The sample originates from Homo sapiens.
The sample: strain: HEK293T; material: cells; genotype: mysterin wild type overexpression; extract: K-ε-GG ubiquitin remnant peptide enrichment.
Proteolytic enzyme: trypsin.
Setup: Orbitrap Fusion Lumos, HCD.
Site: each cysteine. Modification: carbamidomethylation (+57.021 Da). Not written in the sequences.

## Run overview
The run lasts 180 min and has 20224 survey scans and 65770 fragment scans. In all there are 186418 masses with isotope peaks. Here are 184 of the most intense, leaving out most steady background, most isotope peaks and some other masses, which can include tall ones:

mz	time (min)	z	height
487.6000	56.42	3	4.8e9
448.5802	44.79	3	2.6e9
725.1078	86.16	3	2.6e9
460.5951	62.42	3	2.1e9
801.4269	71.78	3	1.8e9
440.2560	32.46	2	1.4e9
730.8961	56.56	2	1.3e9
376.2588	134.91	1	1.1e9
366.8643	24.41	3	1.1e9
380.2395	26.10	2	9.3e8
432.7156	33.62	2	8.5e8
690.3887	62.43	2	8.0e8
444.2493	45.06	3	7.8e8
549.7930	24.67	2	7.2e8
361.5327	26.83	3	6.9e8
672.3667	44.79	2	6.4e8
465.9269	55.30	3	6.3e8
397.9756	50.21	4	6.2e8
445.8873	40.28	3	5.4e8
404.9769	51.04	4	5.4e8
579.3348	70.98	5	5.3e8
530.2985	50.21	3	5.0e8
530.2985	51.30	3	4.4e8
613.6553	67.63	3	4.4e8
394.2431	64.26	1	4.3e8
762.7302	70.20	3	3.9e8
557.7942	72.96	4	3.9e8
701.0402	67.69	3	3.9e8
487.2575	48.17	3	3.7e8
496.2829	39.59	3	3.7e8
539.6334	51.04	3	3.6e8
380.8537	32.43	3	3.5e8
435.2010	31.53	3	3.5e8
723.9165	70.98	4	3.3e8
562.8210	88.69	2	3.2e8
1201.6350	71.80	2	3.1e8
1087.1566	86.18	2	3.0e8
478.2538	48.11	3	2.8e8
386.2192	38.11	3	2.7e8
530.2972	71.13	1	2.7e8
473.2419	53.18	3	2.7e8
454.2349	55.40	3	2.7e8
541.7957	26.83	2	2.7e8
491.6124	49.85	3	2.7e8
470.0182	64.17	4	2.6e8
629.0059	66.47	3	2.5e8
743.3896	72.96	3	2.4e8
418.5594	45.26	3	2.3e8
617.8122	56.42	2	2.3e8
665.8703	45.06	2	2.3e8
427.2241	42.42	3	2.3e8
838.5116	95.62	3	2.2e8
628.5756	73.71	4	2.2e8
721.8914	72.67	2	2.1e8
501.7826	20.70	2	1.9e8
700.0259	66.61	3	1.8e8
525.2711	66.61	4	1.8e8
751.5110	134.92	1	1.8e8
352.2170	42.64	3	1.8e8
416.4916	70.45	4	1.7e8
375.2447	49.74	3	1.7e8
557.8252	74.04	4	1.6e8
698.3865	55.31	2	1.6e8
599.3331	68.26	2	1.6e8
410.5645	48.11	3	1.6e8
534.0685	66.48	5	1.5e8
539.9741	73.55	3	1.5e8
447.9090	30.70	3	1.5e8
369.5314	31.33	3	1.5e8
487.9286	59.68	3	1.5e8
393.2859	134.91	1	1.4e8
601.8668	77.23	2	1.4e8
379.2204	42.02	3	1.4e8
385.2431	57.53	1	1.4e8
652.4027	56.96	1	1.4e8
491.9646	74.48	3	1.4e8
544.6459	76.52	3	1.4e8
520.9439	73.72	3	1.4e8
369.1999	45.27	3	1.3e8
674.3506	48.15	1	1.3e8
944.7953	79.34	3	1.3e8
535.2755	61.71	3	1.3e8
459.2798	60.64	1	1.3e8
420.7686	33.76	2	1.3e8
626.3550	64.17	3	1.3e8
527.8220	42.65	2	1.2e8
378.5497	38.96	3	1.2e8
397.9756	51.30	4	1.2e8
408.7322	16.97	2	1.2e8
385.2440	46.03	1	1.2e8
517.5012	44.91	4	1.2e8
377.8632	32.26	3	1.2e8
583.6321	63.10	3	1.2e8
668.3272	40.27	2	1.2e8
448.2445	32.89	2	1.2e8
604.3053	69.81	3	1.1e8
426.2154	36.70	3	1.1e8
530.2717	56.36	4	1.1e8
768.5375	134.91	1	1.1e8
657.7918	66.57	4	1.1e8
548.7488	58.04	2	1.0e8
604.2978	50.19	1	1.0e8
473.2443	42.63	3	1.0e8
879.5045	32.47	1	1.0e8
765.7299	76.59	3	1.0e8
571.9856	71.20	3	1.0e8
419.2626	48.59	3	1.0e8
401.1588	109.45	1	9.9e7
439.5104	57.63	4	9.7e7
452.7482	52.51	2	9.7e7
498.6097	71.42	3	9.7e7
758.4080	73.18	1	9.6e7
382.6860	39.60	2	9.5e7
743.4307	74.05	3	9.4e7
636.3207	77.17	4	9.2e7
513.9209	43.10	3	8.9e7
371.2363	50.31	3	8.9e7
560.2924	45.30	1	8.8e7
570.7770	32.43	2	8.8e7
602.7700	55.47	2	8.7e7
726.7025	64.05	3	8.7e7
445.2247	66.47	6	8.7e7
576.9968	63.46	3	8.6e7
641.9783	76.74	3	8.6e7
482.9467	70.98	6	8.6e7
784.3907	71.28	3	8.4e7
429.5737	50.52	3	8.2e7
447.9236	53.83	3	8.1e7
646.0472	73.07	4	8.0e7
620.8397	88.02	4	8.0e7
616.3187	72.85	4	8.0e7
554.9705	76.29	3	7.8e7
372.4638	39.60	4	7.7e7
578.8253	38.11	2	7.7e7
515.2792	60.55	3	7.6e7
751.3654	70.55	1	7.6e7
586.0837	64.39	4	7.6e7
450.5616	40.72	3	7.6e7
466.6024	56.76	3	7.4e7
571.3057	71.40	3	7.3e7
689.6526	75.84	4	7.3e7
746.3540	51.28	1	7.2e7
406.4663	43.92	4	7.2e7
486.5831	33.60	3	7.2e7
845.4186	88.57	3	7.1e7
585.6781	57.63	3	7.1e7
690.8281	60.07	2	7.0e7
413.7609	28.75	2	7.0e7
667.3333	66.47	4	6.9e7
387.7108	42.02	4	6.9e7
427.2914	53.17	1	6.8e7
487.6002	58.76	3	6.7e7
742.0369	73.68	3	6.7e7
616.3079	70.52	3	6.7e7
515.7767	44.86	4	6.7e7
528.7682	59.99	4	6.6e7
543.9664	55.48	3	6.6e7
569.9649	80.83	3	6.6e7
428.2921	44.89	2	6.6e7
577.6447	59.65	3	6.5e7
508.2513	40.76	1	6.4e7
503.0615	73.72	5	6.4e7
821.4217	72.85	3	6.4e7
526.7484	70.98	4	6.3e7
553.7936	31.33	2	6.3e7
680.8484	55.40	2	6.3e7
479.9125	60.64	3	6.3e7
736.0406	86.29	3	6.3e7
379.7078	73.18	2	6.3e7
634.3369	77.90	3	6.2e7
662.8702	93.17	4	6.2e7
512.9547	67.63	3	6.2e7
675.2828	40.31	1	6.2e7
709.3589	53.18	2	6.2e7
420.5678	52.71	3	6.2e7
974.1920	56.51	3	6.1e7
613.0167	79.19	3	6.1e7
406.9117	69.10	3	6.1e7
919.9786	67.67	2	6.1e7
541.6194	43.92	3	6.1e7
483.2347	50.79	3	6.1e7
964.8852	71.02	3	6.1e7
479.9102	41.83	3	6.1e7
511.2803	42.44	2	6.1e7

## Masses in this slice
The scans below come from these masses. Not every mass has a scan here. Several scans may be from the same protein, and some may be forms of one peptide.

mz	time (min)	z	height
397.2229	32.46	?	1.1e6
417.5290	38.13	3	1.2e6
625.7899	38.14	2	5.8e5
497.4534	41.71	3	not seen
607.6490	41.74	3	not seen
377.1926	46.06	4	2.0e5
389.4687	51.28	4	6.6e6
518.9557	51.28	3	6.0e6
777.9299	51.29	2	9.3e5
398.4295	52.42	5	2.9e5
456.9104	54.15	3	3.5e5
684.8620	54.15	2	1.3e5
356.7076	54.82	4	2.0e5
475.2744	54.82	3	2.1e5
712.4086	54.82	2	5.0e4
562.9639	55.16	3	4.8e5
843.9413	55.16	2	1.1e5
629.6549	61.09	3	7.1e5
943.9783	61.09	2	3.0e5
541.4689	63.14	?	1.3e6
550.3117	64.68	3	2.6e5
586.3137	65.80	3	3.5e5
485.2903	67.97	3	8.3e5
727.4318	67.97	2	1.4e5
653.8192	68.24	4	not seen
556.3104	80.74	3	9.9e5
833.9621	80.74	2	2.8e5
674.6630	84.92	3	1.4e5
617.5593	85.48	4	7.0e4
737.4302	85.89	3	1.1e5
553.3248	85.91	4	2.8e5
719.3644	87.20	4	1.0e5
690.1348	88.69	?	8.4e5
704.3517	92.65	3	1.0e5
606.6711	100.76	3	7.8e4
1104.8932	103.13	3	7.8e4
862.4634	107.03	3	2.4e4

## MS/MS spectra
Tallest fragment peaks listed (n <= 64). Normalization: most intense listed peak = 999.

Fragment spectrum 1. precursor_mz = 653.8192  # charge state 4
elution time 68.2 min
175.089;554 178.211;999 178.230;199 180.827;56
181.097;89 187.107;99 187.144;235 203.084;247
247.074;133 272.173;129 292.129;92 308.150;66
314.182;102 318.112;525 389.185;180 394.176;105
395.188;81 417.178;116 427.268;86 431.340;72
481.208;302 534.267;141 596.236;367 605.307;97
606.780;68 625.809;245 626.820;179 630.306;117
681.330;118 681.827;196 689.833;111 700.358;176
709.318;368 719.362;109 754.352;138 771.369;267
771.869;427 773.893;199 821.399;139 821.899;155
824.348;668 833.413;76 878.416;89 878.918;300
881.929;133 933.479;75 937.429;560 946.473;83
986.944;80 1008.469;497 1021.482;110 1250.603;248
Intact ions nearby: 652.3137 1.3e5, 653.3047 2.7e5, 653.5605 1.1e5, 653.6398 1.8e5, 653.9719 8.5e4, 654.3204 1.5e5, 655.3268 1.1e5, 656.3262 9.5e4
Candidate peptides: none found

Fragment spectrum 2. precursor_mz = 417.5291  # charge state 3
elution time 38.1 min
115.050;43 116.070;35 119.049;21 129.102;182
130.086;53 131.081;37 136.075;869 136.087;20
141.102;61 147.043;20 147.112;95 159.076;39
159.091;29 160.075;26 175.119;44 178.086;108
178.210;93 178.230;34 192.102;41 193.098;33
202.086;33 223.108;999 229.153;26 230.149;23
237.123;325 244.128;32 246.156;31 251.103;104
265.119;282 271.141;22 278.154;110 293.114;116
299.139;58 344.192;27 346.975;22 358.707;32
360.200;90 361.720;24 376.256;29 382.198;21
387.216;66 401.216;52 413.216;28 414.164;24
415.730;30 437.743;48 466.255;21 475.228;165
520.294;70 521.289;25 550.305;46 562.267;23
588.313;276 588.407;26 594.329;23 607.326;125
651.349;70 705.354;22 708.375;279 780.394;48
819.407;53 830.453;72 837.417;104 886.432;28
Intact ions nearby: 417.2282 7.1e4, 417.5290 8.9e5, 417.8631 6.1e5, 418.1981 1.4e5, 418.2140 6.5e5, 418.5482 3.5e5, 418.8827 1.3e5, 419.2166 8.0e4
Candidate peptides: {"SYYETSK(gg)MK": "high"}
Protein: Melanoma-associated antigen D2 (MAGED2, Q9UNF1)
Peak assignments:
129.102	y1-H2O
130.086	y1-NH3
136.075	imm. Y
147.112	y1
223.108	a2
251.103	b2
265.119	internal YE-CO
278.154	y2
293.114	internal YE
414.164	b3
520.294	y3
562.267	internal TSK(gg)M
607.326	y4
708.375	y5
819.407	y6-H2O
837.417	y6

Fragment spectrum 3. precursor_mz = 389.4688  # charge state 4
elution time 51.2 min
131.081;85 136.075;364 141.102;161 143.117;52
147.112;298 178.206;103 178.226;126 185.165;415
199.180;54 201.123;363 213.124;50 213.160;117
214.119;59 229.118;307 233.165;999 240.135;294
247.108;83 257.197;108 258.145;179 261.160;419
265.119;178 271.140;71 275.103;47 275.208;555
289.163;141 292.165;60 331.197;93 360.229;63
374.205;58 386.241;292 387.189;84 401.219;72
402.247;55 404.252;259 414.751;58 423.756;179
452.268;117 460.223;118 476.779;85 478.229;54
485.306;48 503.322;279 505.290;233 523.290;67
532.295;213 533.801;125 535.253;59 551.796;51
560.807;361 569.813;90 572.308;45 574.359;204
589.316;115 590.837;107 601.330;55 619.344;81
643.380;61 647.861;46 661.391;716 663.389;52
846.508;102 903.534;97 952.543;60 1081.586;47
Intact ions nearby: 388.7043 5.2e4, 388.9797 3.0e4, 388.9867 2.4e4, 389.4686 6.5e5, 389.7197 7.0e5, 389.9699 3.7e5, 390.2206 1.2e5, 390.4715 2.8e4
Candidate peptides: {"FLVEYK(gg)SAVEKK": "high"}
Protein: Histone acetyltransferase type B catalytic subunit (HAT1, O14929)
Peak assignments:
136.075	imm. Y
147.112	y1
185.165	internal LV-CO
201.123	internal VE-CO
213.160	internal LV
229.118	internal VE
233.165	a2
240.135	internal EK-H2O
257.197	y2-H2O
258.145	internal EK
261.160	b2
275.208	y2
331.197	y6++
360.229	b3
386.241	y3-H2O
387.189	internal SAVE
404.252	y3
452.268	y7++
485.306	y4-H2O
503.322	y4
533.801	y8++
535.253	internal EYK(gg)
574.359	y5
589.316	y9-H2O++
643.380	y6-H2O
647.861	y10++
661.391	y6
903.534	y7

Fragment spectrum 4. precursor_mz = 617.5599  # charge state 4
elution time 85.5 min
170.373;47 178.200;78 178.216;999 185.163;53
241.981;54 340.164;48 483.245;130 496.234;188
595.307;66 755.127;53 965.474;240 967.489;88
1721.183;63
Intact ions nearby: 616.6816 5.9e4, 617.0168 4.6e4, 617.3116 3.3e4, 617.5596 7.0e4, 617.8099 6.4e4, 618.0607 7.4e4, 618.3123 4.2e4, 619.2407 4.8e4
Candidate peptides: {"HVMQPYYK(gg)DILPCLDGYLK": "low"}
Protein: DNA-dependent protein kinase catalytic subunit (PRKDC, P78527), if the peptide is right
Peak assignments:
483.245	y8++
496.234	b4
595.307	y5
965.474	y8

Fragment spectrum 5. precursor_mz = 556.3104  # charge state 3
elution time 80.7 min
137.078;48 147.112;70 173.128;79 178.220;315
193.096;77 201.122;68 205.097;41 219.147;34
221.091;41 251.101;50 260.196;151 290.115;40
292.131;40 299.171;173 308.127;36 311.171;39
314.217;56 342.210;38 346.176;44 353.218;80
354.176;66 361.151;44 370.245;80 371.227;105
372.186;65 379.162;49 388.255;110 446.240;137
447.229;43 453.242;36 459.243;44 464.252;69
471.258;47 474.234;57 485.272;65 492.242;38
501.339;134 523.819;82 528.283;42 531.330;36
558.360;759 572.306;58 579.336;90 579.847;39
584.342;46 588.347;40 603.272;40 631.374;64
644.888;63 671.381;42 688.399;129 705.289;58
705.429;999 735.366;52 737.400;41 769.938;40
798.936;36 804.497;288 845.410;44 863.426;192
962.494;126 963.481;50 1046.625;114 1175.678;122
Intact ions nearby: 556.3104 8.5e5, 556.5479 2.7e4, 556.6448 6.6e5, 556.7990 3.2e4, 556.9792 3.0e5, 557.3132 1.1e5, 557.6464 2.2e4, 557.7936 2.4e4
Candidate peptides: {"AGYSLEK(gg)VFGIQLK": "high"}
Protein: Melanoma-associated antigen D2 (MAGED2, Q9UNF1)
Peak assignments:
147.112	y1
173.128	internal SL-CO
193.096	internal GY-CO
201.122	internal SL
205.097	internal FG
221.091	internal GY
251.101	internal YS
260.196	y2
290.115	internal GYS-H2O
292.131	b3
299.171	internal GIQ
308.127	internal GYS
314.217	internal K(gg)V-CO
342.210	internal K(gg)V
353.218	y6++
354.176	internal EK(gg)-H2O
361.151	b4-H2O
370.245	y3-H2O
371.227	y3-NH3
372.186	internal EK(gg)
379.162	b4
388.255	y3
446.240	internal FGIQ
453.242	internal EK(gg)V-H2O
464.252	a5
471.258	internal EK(gg)V
474.234	b5-H2O
485.272	internal LEK(gg)
492.242	b5
501.339	y4
523.819	y8++
558.360	y5
572.306	internal SLEK(gg)
579.336	y9-H2O++
584.342	internal LEK(gg)V
588.347	y9++
603.272	b6-H2O
644.888	y10++
688.399	y11++
705.429	y6
769.938	y12++
804.497	y7
845.410	b7-H2O
863.426	b7
962.494	b8
1046.625	y8
1175.678	y9

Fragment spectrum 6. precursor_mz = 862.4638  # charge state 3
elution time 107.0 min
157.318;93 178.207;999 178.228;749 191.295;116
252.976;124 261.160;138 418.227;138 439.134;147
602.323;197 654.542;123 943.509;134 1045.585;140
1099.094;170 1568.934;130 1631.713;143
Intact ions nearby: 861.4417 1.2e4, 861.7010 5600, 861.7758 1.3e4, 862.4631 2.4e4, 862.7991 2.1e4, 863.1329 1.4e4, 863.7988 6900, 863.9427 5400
Candidate peptides: {"FLQPVQK(gg)IDMNLTDLLGELQR": "low"}
Protein: Protein transport protein Sec23A (SEC23A, Q15436), if the peptide is right
Peak assignments:
261.160	b2
602.323	y5
943.509	y8
1099.094	y18++

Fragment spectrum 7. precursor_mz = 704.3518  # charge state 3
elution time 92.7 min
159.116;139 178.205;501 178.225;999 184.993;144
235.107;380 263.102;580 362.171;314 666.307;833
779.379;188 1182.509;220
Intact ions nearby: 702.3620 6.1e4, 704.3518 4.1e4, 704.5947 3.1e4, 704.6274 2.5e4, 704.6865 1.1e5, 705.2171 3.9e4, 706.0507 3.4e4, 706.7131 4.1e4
Candidate peptides: {"DFVLVK(gg)LCQDLPCFSR": "fairly high"}
Protein: Histone acetyltransferase type B catalytic subunit (HAT1, O14929)
Peak assignments:
235.107	a2
263.102	b2
362.171	b3
666.307	y5
779.379	y6
1182.509	y9

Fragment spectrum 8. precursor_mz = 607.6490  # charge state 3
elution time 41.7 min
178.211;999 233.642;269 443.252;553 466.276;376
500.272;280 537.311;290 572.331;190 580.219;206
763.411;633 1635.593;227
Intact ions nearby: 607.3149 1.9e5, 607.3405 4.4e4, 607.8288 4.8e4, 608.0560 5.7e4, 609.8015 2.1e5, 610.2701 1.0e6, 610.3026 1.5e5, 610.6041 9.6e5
Candidate peptides: {"AAK(gg)LQSSQEPEAPPPR with an M+1 precursor": "low"}
Protein: Melanoma-associated antigen D2 (MAGED2, Q9UNF1), if the peptide is right
Peak assignments:
233.642	y4++
466.276	y4
537.311	y5
763.411	y7

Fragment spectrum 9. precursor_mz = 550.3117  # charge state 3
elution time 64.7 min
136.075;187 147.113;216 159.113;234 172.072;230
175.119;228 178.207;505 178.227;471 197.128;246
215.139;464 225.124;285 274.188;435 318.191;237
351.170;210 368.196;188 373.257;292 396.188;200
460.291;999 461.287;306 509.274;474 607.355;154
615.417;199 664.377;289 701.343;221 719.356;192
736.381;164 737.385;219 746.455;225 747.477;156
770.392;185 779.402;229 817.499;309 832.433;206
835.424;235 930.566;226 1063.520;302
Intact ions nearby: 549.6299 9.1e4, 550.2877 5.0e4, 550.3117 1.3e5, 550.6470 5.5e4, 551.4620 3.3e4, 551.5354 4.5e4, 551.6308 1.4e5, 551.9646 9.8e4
Candidate peptides: {"KQNNFSLAMK(gg)LLK": "medium", "KQNNFSLAMKLLK(gg)": "very low"}
The fragments leave the site open.
Protein: DNA-dependent protein kinase catalytic subunit (PRKDC, P78527)
Peak assignments under the best match:
147.113	y1
351.170	b6-H2O++
615.417	y4
701.343	b6-H2O
719.356	b6
746.455	y5
817.499	y6
832.433	b7
930.566	y7

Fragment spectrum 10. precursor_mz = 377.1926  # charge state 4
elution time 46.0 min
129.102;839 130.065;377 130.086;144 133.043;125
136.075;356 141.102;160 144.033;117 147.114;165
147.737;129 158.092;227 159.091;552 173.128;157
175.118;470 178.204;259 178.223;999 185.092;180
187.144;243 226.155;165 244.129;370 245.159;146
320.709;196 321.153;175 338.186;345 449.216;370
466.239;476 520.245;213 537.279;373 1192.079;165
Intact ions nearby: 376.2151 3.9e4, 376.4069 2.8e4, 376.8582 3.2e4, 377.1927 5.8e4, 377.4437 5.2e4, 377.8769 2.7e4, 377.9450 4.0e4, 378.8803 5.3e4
Candidate peptides: {"KDPK(gg)EWAAQYR": "fairly high"}
Protein: Melanoma-associated antigen D2 (MAGED2, Q9UNF1)
Peak assignments:
136.075	imm. Y
158.092	y1-NH3
159.091	imm. W
175.118	y1
244.129	b2
321.153	y2-NH3
338.186	y2
449.216	y3-NH3
466.239	y3
520.245	y4-NH3
537.279	y4

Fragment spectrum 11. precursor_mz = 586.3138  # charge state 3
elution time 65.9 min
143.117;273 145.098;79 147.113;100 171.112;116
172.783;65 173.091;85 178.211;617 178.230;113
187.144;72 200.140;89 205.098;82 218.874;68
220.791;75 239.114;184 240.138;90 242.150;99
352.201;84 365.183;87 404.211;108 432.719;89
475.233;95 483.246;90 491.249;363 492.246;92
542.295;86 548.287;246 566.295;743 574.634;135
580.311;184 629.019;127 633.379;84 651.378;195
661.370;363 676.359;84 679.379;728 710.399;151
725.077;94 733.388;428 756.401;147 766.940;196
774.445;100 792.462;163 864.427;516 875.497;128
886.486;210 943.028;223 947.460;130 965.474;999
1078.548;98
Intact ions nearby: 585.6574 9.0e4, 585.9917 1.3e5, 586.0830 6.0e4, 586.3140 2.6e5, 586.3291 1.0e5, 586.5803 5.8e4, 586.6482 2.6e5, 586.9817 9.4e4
Candidate peptides: {"HTIVDILTMK(gg)SQEK": "high"}
Protein: Cytoskeleton-associated protein 2 (CKAP2, Q8WWK9)
Peak assignments:
147.113	y1
239.114	b2
352.201	b3
404.211	y3
432.719	y6++
475.233	internal TMK(gg)
483.246	y7++
491.249	y4
548.287	b5-H2O
566.295	b5
580.311	precursor-H2O+++
661.370	b6-H2O
679.379	b6
733.388	y5
774.445	b7-H2O
792.462	b7
864.427	y6
875.497	b8-H2O
947.460	y7-H2O
965.474	y7
1078.548	y8

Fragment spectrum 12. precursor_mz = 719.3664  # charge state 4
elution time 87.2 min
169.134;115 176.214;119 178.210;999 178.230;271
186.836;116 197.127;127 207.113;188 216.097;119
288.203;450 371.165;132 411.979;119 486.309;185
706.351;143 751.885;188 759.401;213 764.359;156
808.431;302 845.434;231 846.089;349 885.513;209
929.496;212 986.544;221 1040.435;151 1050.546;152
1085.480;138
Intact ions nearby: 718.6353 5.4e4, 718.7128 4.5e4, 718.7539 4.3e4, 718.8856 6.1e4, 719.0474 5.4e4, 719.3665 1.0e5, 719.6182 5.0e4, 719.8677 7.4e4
Candidate peptides: {"CNTNTAIELK(gg)LVRFPEDLENDIR": "fairly high"}
Protein: Histone acetyltransferase type B catalytic subunit (HAT1, O14929)
Peak assignments:
288.203	y2
751.885	y12++
759.401	y6
808.431	y13++
929.496	y14++

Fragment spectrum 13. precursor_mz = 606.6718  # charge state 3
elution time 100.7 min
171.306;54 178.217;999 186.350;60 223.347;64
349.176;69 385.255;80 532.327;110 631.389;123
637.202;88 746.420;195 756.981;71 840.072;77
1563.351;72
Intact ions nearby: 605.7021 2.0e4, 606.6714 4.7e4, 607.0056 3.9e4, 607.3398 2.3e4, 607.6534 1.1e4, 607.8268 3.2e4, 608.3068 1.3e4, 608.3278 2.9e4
Candidate peptides: {"EMK(gg)PVIFLDVFLPR": "fairly high"}
Protein: DNA-dependent protein kinase catalytic subunit (PRKDC, P78527)
Peak assignments:
385.255	y3
532.327	y4
631.389	y5
746.420	y6

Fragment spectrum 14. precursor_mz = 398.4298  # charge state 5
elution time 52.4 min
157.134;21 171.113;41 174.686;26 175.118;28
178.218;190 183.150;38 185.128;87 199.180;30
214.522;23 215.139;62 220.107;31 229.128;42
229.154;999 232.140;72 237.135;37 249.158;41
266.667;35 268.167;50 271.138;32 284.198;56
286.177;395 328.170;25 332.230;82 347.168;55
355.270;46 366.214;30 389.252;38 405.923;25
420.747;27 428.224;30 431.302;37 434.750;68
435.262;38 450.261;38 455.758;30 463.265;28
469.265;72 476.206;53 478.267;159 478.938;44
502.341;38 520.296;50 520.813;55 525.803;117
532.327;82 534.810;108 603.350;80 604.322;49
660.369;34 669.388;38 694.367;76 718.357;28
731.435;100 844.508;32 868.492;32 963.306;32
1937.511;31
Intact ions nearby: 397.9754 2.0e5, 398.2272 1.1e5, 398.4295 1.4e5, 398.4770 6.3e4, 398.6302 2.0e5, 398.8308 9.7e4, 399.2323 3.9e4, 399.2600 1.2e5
Candidate peptides: {"LGLRPGIHHSLFGDVK(gg)K": "medium", "LGLRPGIHHSLFGDVKK(gg)": "very low"}
The fragments leave the site open.
Protein: Melanoma-associated antigen D2 (MAGED2, Q9UNF1)
Peak assignments under the best match:
171.113	b2
284.198	b3
389.252	y2
525.803	b10-H2O++
534.810	b10++
603.350	y4
660.369	y5
844.508	b8

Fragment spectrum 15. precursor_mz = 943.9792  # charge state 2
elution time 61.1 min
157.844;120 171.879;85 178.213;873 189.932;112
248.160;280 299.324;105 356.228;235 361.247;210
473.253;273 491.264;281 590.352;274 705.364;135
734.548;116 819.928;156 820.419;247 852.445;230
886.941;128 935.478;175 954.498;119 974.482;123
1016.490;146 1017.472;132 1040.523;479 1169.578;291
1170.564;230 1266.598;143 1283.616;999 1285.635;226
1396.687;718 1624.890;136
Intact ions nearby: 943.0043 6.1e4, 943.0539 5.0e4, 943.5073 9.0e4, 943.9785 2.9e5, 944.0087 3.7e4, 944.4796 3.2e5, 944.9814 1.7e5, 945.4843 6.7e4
Candidate peptides: {"FTK(gg)LNESTFDTQITK": "high"}
Protein: DNA-dependent protein kinase catalytic subunit (PRKDC, P78527)
Peak assignments:
248.160	y2
356.228	internal K(gg)L
361.247	y3
473.253	b3-H2O
491.264	b3
590.352	y5
819.928	y13++
852.445	y7
935.478	precursor-NH3++
1040.523	y9
1169.578	y10
1266.598	y11-NH3
1283.616	y11
1396.687	y12

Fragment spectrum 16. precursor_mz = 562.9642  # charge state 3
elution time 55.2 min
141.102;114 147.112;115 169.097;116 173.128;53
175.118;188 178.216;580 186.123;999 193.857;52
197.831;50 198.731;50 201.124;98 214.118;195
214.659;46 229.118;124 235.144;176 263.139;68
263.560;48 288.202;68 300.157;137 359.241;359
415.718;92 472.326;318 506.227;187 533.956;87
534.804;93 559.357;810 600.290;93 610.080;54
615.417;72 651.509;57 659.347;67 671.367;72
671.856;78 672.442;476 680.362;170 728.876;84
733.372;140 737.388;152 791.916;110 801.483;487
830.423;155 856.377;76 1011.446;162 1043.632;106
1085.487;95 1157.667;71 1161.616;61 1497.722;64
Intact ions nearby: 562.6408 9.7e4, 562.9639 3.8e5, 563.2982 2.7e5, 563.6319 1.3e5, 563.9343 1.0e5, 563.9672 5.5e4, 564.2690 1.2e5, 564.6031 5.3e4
Candidate peptides: {"NVDSNNK(gg)ELSIAIR": "high"}
Protein: DNA-dependent protein kinase catalytic subunit (PRKDC, P78527)
Peak assignments:
173.128	internal LS-CO
175.118	y1
186.123	a2
201.124	internal LS
214.118	b2
288.202	y2
359.241	y3
472.326	y4
559.357	y5
671.367	y11-NH3++
672.442	y6
728.876	y12-NH3++
737.388	y12++
801.483	y7
1043.632	y8
1157.667	y9

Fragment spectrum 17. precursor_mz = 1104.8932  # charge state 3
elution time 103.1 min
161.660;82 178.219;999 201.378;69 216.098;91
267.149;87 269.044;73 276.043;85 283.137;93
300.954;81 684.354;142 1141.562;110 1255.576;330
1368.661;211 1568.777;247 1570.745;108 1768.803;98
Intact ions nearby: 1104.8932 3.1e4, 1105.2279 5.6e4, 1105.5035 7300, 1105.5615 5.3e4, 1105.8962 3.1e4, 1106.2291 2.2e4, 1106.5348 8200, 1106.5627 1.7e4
Candidate peptides: {"SQGCSEQVLTVLK(gg)TVSLLDENNVSSYLSK": "low"}
Protein: DNA-dependent protein kinase catalytic subunit (PRKDC, P78527), if the peptide is right
Peak assignments:
216.098	b2
684.354	y6
1255.576	y11
1368.661	y12
1568.777	y14

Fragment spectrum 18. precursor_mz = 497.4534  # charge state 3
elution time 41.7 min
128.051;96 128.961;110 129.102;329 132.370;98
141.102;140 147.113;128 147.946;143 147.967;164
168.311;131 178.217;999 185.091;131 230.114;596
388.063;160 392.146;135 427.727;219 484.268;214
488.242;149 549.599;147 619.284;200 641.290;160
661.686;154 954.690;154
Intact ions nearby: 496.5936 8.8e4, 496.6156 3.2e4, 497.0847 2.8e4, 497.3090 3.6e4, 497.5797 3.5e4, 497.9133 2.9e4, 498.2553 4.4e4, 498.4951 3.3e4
Candidate peptides: no confident match

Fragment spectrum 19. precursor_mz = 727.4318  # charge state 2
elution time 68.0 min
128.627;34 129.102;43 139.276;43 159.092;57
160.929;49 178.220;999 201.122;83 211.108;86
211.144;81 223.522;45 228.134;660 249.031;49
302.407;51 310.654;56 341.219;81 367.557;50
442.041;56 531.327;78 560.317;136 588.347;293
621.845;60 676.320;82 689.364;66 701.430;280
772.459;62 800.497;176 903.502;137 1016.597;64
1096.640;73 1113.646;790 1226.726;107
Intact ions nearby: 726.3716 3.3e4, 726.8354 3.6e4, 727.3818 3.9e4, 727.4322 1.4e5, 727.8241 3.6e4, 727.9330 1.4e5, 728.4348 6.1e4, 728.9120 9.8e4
Candidate peptides: {"VQIPIMLVGNK(gg)K": "high"}
Protein: GTP-binding protein Rheb (RHEB, Q15382)
Peak assignments:
129.102	y1-H2O
211.108	b2-NH3
211.144	internal IP
228.134	b2
341.219	b3
560.317	y4
772.459	y6
903.502	y7
1016.597	y8
1096.640	y9-NH3
1113.646	y9
1226.726	y10

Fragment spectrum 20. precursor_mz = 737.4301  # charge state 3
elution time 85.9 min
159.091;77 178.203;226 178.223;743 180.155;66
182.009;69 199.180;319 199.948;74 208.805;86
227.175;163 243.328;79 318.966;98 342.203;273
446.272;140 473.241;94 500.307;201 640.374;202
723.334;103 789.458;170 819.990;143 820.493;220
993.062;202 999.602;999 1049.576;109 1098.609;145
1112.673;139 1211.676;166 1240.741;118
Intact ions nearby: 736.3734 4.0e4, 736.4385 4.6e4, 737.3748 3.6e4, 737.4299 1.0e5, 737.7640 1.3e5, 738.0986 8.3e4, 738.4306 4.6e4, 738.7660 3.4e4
Candidate peptides: {"LLDMVGK(gg)VQIPIMLVGNKK": "high"}
Protein: GTP-binding protein Rheb (RHEB, Q15382)
Peak assignments:
199.180	a2
227.175	b2
342.203	b3
446.272	y4
473.241	b4
500.307	y9++
789.458	y7
819.990	y14++
820.493	y14++ iso1
999.602	y9
1098.609	b9
1112.673	y10
1211.676	b10
1240.741	y11

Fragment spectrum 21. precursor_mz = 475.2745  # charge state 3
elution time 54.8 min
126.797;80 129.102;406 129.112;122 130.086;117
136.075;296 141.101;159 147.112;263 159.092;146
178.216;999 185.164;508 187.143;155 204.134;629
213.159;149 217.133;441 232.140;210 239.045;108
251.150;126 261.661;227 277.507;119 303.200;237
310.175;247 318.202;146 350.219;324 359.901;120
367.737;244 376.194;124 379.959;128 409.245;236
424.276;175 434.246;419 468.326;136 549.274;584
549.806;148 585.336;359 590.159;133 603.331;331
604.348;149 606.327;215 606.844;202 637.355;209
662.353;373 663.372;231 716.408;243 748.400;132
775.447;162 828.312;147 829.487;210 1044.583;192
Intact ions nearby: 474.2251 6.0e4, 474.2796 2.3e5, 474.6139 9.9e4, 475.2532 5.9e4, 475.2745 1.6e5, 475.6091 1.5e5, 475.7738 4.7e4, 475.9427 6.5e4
Candidate peptides: {"VIHGK(gg)LLDMVGK": "high"}
Protein: GTP-binding protein Rheb (RHEB, Q15382)
Peak assignments:
129.102	y1-H2O
130.086	y1-NH3
147.112	y1
185.164	a2
204.134	y2
213.159	b2
303.200	y3
350.219	b3
434.246	y4
549.274	y5
606.327	y10++
662.353	y6
775.447	y7

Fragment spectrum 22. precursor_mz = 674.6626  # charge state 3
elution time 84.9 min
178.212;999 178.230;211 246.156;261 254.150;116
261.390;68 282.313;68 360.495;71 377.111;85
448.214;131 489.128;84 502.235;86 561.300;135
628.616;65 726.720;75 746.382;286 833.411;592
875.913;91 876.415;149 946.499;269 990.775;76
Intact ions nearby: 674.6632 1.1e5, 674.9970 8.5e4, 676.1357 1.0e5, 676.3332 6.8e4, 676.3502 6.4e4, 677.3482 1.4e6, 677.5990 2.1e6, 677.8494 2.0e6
Candidate peptides: {"GTIGDMMQK(gg)LSGQLSDAR": "fairly high"}
Protein: CUE domain-containing protein 2 (CUEDC2, Q9H467)
Peak assignments:
246.156	y2
254.150	b3-H2O
448.214	y4
561.300	y5
746.382	y7
833.411	y8
875.913	y15++
876.415	y15++ iso1
946.499	y9

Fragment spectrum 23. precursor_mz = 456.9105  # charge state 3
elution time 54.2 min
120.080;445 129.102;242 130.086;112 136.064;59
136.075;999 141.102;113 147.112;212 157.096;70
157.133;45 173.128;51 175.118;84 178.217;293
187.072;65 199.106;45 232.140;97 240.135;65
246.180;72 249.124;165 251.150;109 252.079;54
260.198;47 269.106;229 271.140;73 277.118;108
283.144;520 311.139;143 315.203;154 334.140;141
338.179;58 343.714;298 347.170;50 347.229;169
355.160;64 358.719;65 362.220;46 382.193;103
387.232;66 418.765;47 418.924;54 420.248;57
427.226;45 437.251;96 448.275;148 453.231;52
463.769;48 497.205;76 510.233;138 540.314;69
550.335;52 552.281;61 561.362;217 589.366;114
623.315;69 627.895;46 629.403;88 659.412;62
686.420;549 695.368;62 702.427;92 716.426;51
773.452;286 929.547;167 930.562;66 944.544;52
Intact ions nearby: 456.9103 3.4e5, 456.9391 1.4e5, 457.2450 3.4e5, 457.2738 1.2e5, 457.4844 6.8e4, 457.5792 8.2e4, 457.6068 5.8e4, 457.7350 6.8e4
Candidate peptides: {"YFEGVSPK(gg)SLK": "high"}
Protein: DNA-dependent protein kinase catalytic subunit (PRKDC, P78527)
Peak assignments:
120.080	imm. F
129.102	y1-H2O
130.086	y1-NH3
136.075	imm. Y
147.112	y1
157.096	internal GV
187.072	internal EG
249.124	internal FE-CO
260.198	y2
277.118	internal FE
283.144	a2
311.139	b2
334.140	internal FEG
343.714	y5++
347.229	y3
387.232	y6++
497.205	b4
540.314	internal PK(gg)SL
589.366	y4
686.420	y5
773.452	y6
929.547	y8

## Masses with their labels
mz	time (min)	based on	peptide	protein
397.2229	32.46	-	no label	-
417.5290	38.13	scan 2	SYYETSK(gg)MK	MAGED2
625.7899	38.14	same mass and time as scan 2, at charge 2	SYYETSK(gg)MK	MAGED2
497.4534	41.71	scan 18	no label	-
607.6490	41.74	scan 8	AAK(gg)LQSSQEPEAPPPR with an M+1 precursor (uncertain)	MAGED2, if the peptide is right
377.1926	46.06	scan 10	KDPK(gg)EWAAQYR	MAGED2
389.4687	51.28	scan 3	FLVEYK(gg)SAVEKK	HAT1
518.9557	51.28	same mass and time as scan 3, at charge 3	FLVEYK(gg)SAVEKK	HAT1
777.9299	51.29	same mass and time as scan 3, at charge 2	FLVEYK(gg)SAVEKK	HAT1
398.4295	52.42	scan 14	LGLRPGIHHSLFGDVK(gg)K (site uncertain)	MAGED2
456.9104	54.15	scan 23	YFEGVSPK(gg)SLK	PRKDC
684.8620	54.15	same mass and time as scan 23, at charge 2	YFEGVSPK(gg)SLK	PRKDC
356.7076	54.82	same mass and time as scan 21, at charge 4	VIHGK(gg)LLDMVGK	RHEB
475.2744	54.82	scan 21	VIHGK(gg)LLDMVGK	RHEB
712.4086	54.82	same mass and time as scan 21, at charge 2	VIHGK(gg)LLDMVGK	RHEB
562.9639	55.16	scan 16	NVDSNNK(gg)ELSIAIR	PRKDC
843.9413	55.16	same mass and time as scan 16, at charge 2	NVDSNNK(gg)ELSIAIR	PRKDC
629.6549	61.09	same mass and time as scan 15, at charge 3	FTK(gg)LNESTFDTQITK	PRKDC
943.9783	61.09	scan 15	FTK(gg)LNESTFDTQITK	PRKDC
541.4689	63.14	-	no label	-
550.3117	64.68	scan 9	KQNNFSLAMK(gg)LLK (site uncertain)	PRKDC
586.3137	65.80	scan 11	HTIVDILTMK(gg)SQEK	CKAP2
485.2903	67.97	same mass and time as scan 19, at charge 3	VQIPIMLVGNK(gg)K	RHEB
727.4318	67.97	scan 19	VQIPIMLVGNK(gg)K	RHEB
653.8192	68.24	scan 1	no label	-
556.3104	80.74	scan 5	AGYSLEK(gg)VFGIQLK	MAGED2
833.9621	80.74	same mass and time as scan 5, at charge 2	AGYSLEK(gg)VFGIQLK	MAGED2
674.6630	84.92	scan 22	GTIGDMMQK(gg)LSGQLSDAR	CUEDC2
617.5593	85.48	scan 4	HVMQPYYK(gg)DILPCLDGYLK (uncertain)	PRKDC, if the peptide is right
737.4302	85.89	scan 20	LLDMVGK(gg)VQIPIMLVGNKK	RHEB
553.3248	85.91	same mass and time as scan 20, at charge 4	LLDMVGK(gg)VQIPIMLVGNKK	RHEB
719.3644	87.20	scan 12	CNTNTAIELK(gg)LVRFPEDLENDIR	HAT1
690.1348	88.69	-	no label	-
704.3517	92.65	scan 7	DFVLVK(gg)LCQDLPCFSR	HAT1
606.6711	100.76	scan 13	EMK(gg)PVIFLDVFLPR	PRKDC
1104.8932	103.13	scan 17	SQGCSEQVLTVLK(gg)TVSLLDENNVSSYLSK (uncertain)	PRKDC, if the peptide is right
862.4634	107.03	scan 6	FLQPVQK(gg)IDMNLTDLLGELQR (uncertain)	SEC23A, if the peptide is right

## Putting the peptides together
- Scans 2, 5, 10 and 14: 4 peptides of Melanoma-associated antigen D2 (MAGED2, Q9UNF1). These scans cover residues 324-337, 398-414, 447-455 and 466-476 of its 606 residues. Scan 8 may belong here too.
- Scans 3, 7 and 12: 3 peptides of Histone acetyltransferase type B catalytic subunit (HAT1, O14929). These scans cover residues 10-21, 27-49 and 287-302 of its 419 residues.
- Scans 9, 13, 15, 16 and 23: 5 peptides of DNA-dependent protein kinase catalytic subunit (PRKDC, P78527). These scans cover residues 351-364, 682-692, 900-913, 1855-1869 and 3248-3260 of its 4128 residues. Scans 4 and 17 may belong here too.
- Scans 19, 20 and 21: 3 peptides of GTP-binding protein Rheb (RHEB, Q15382). These scans cover residues 98-121 of its 184 residues.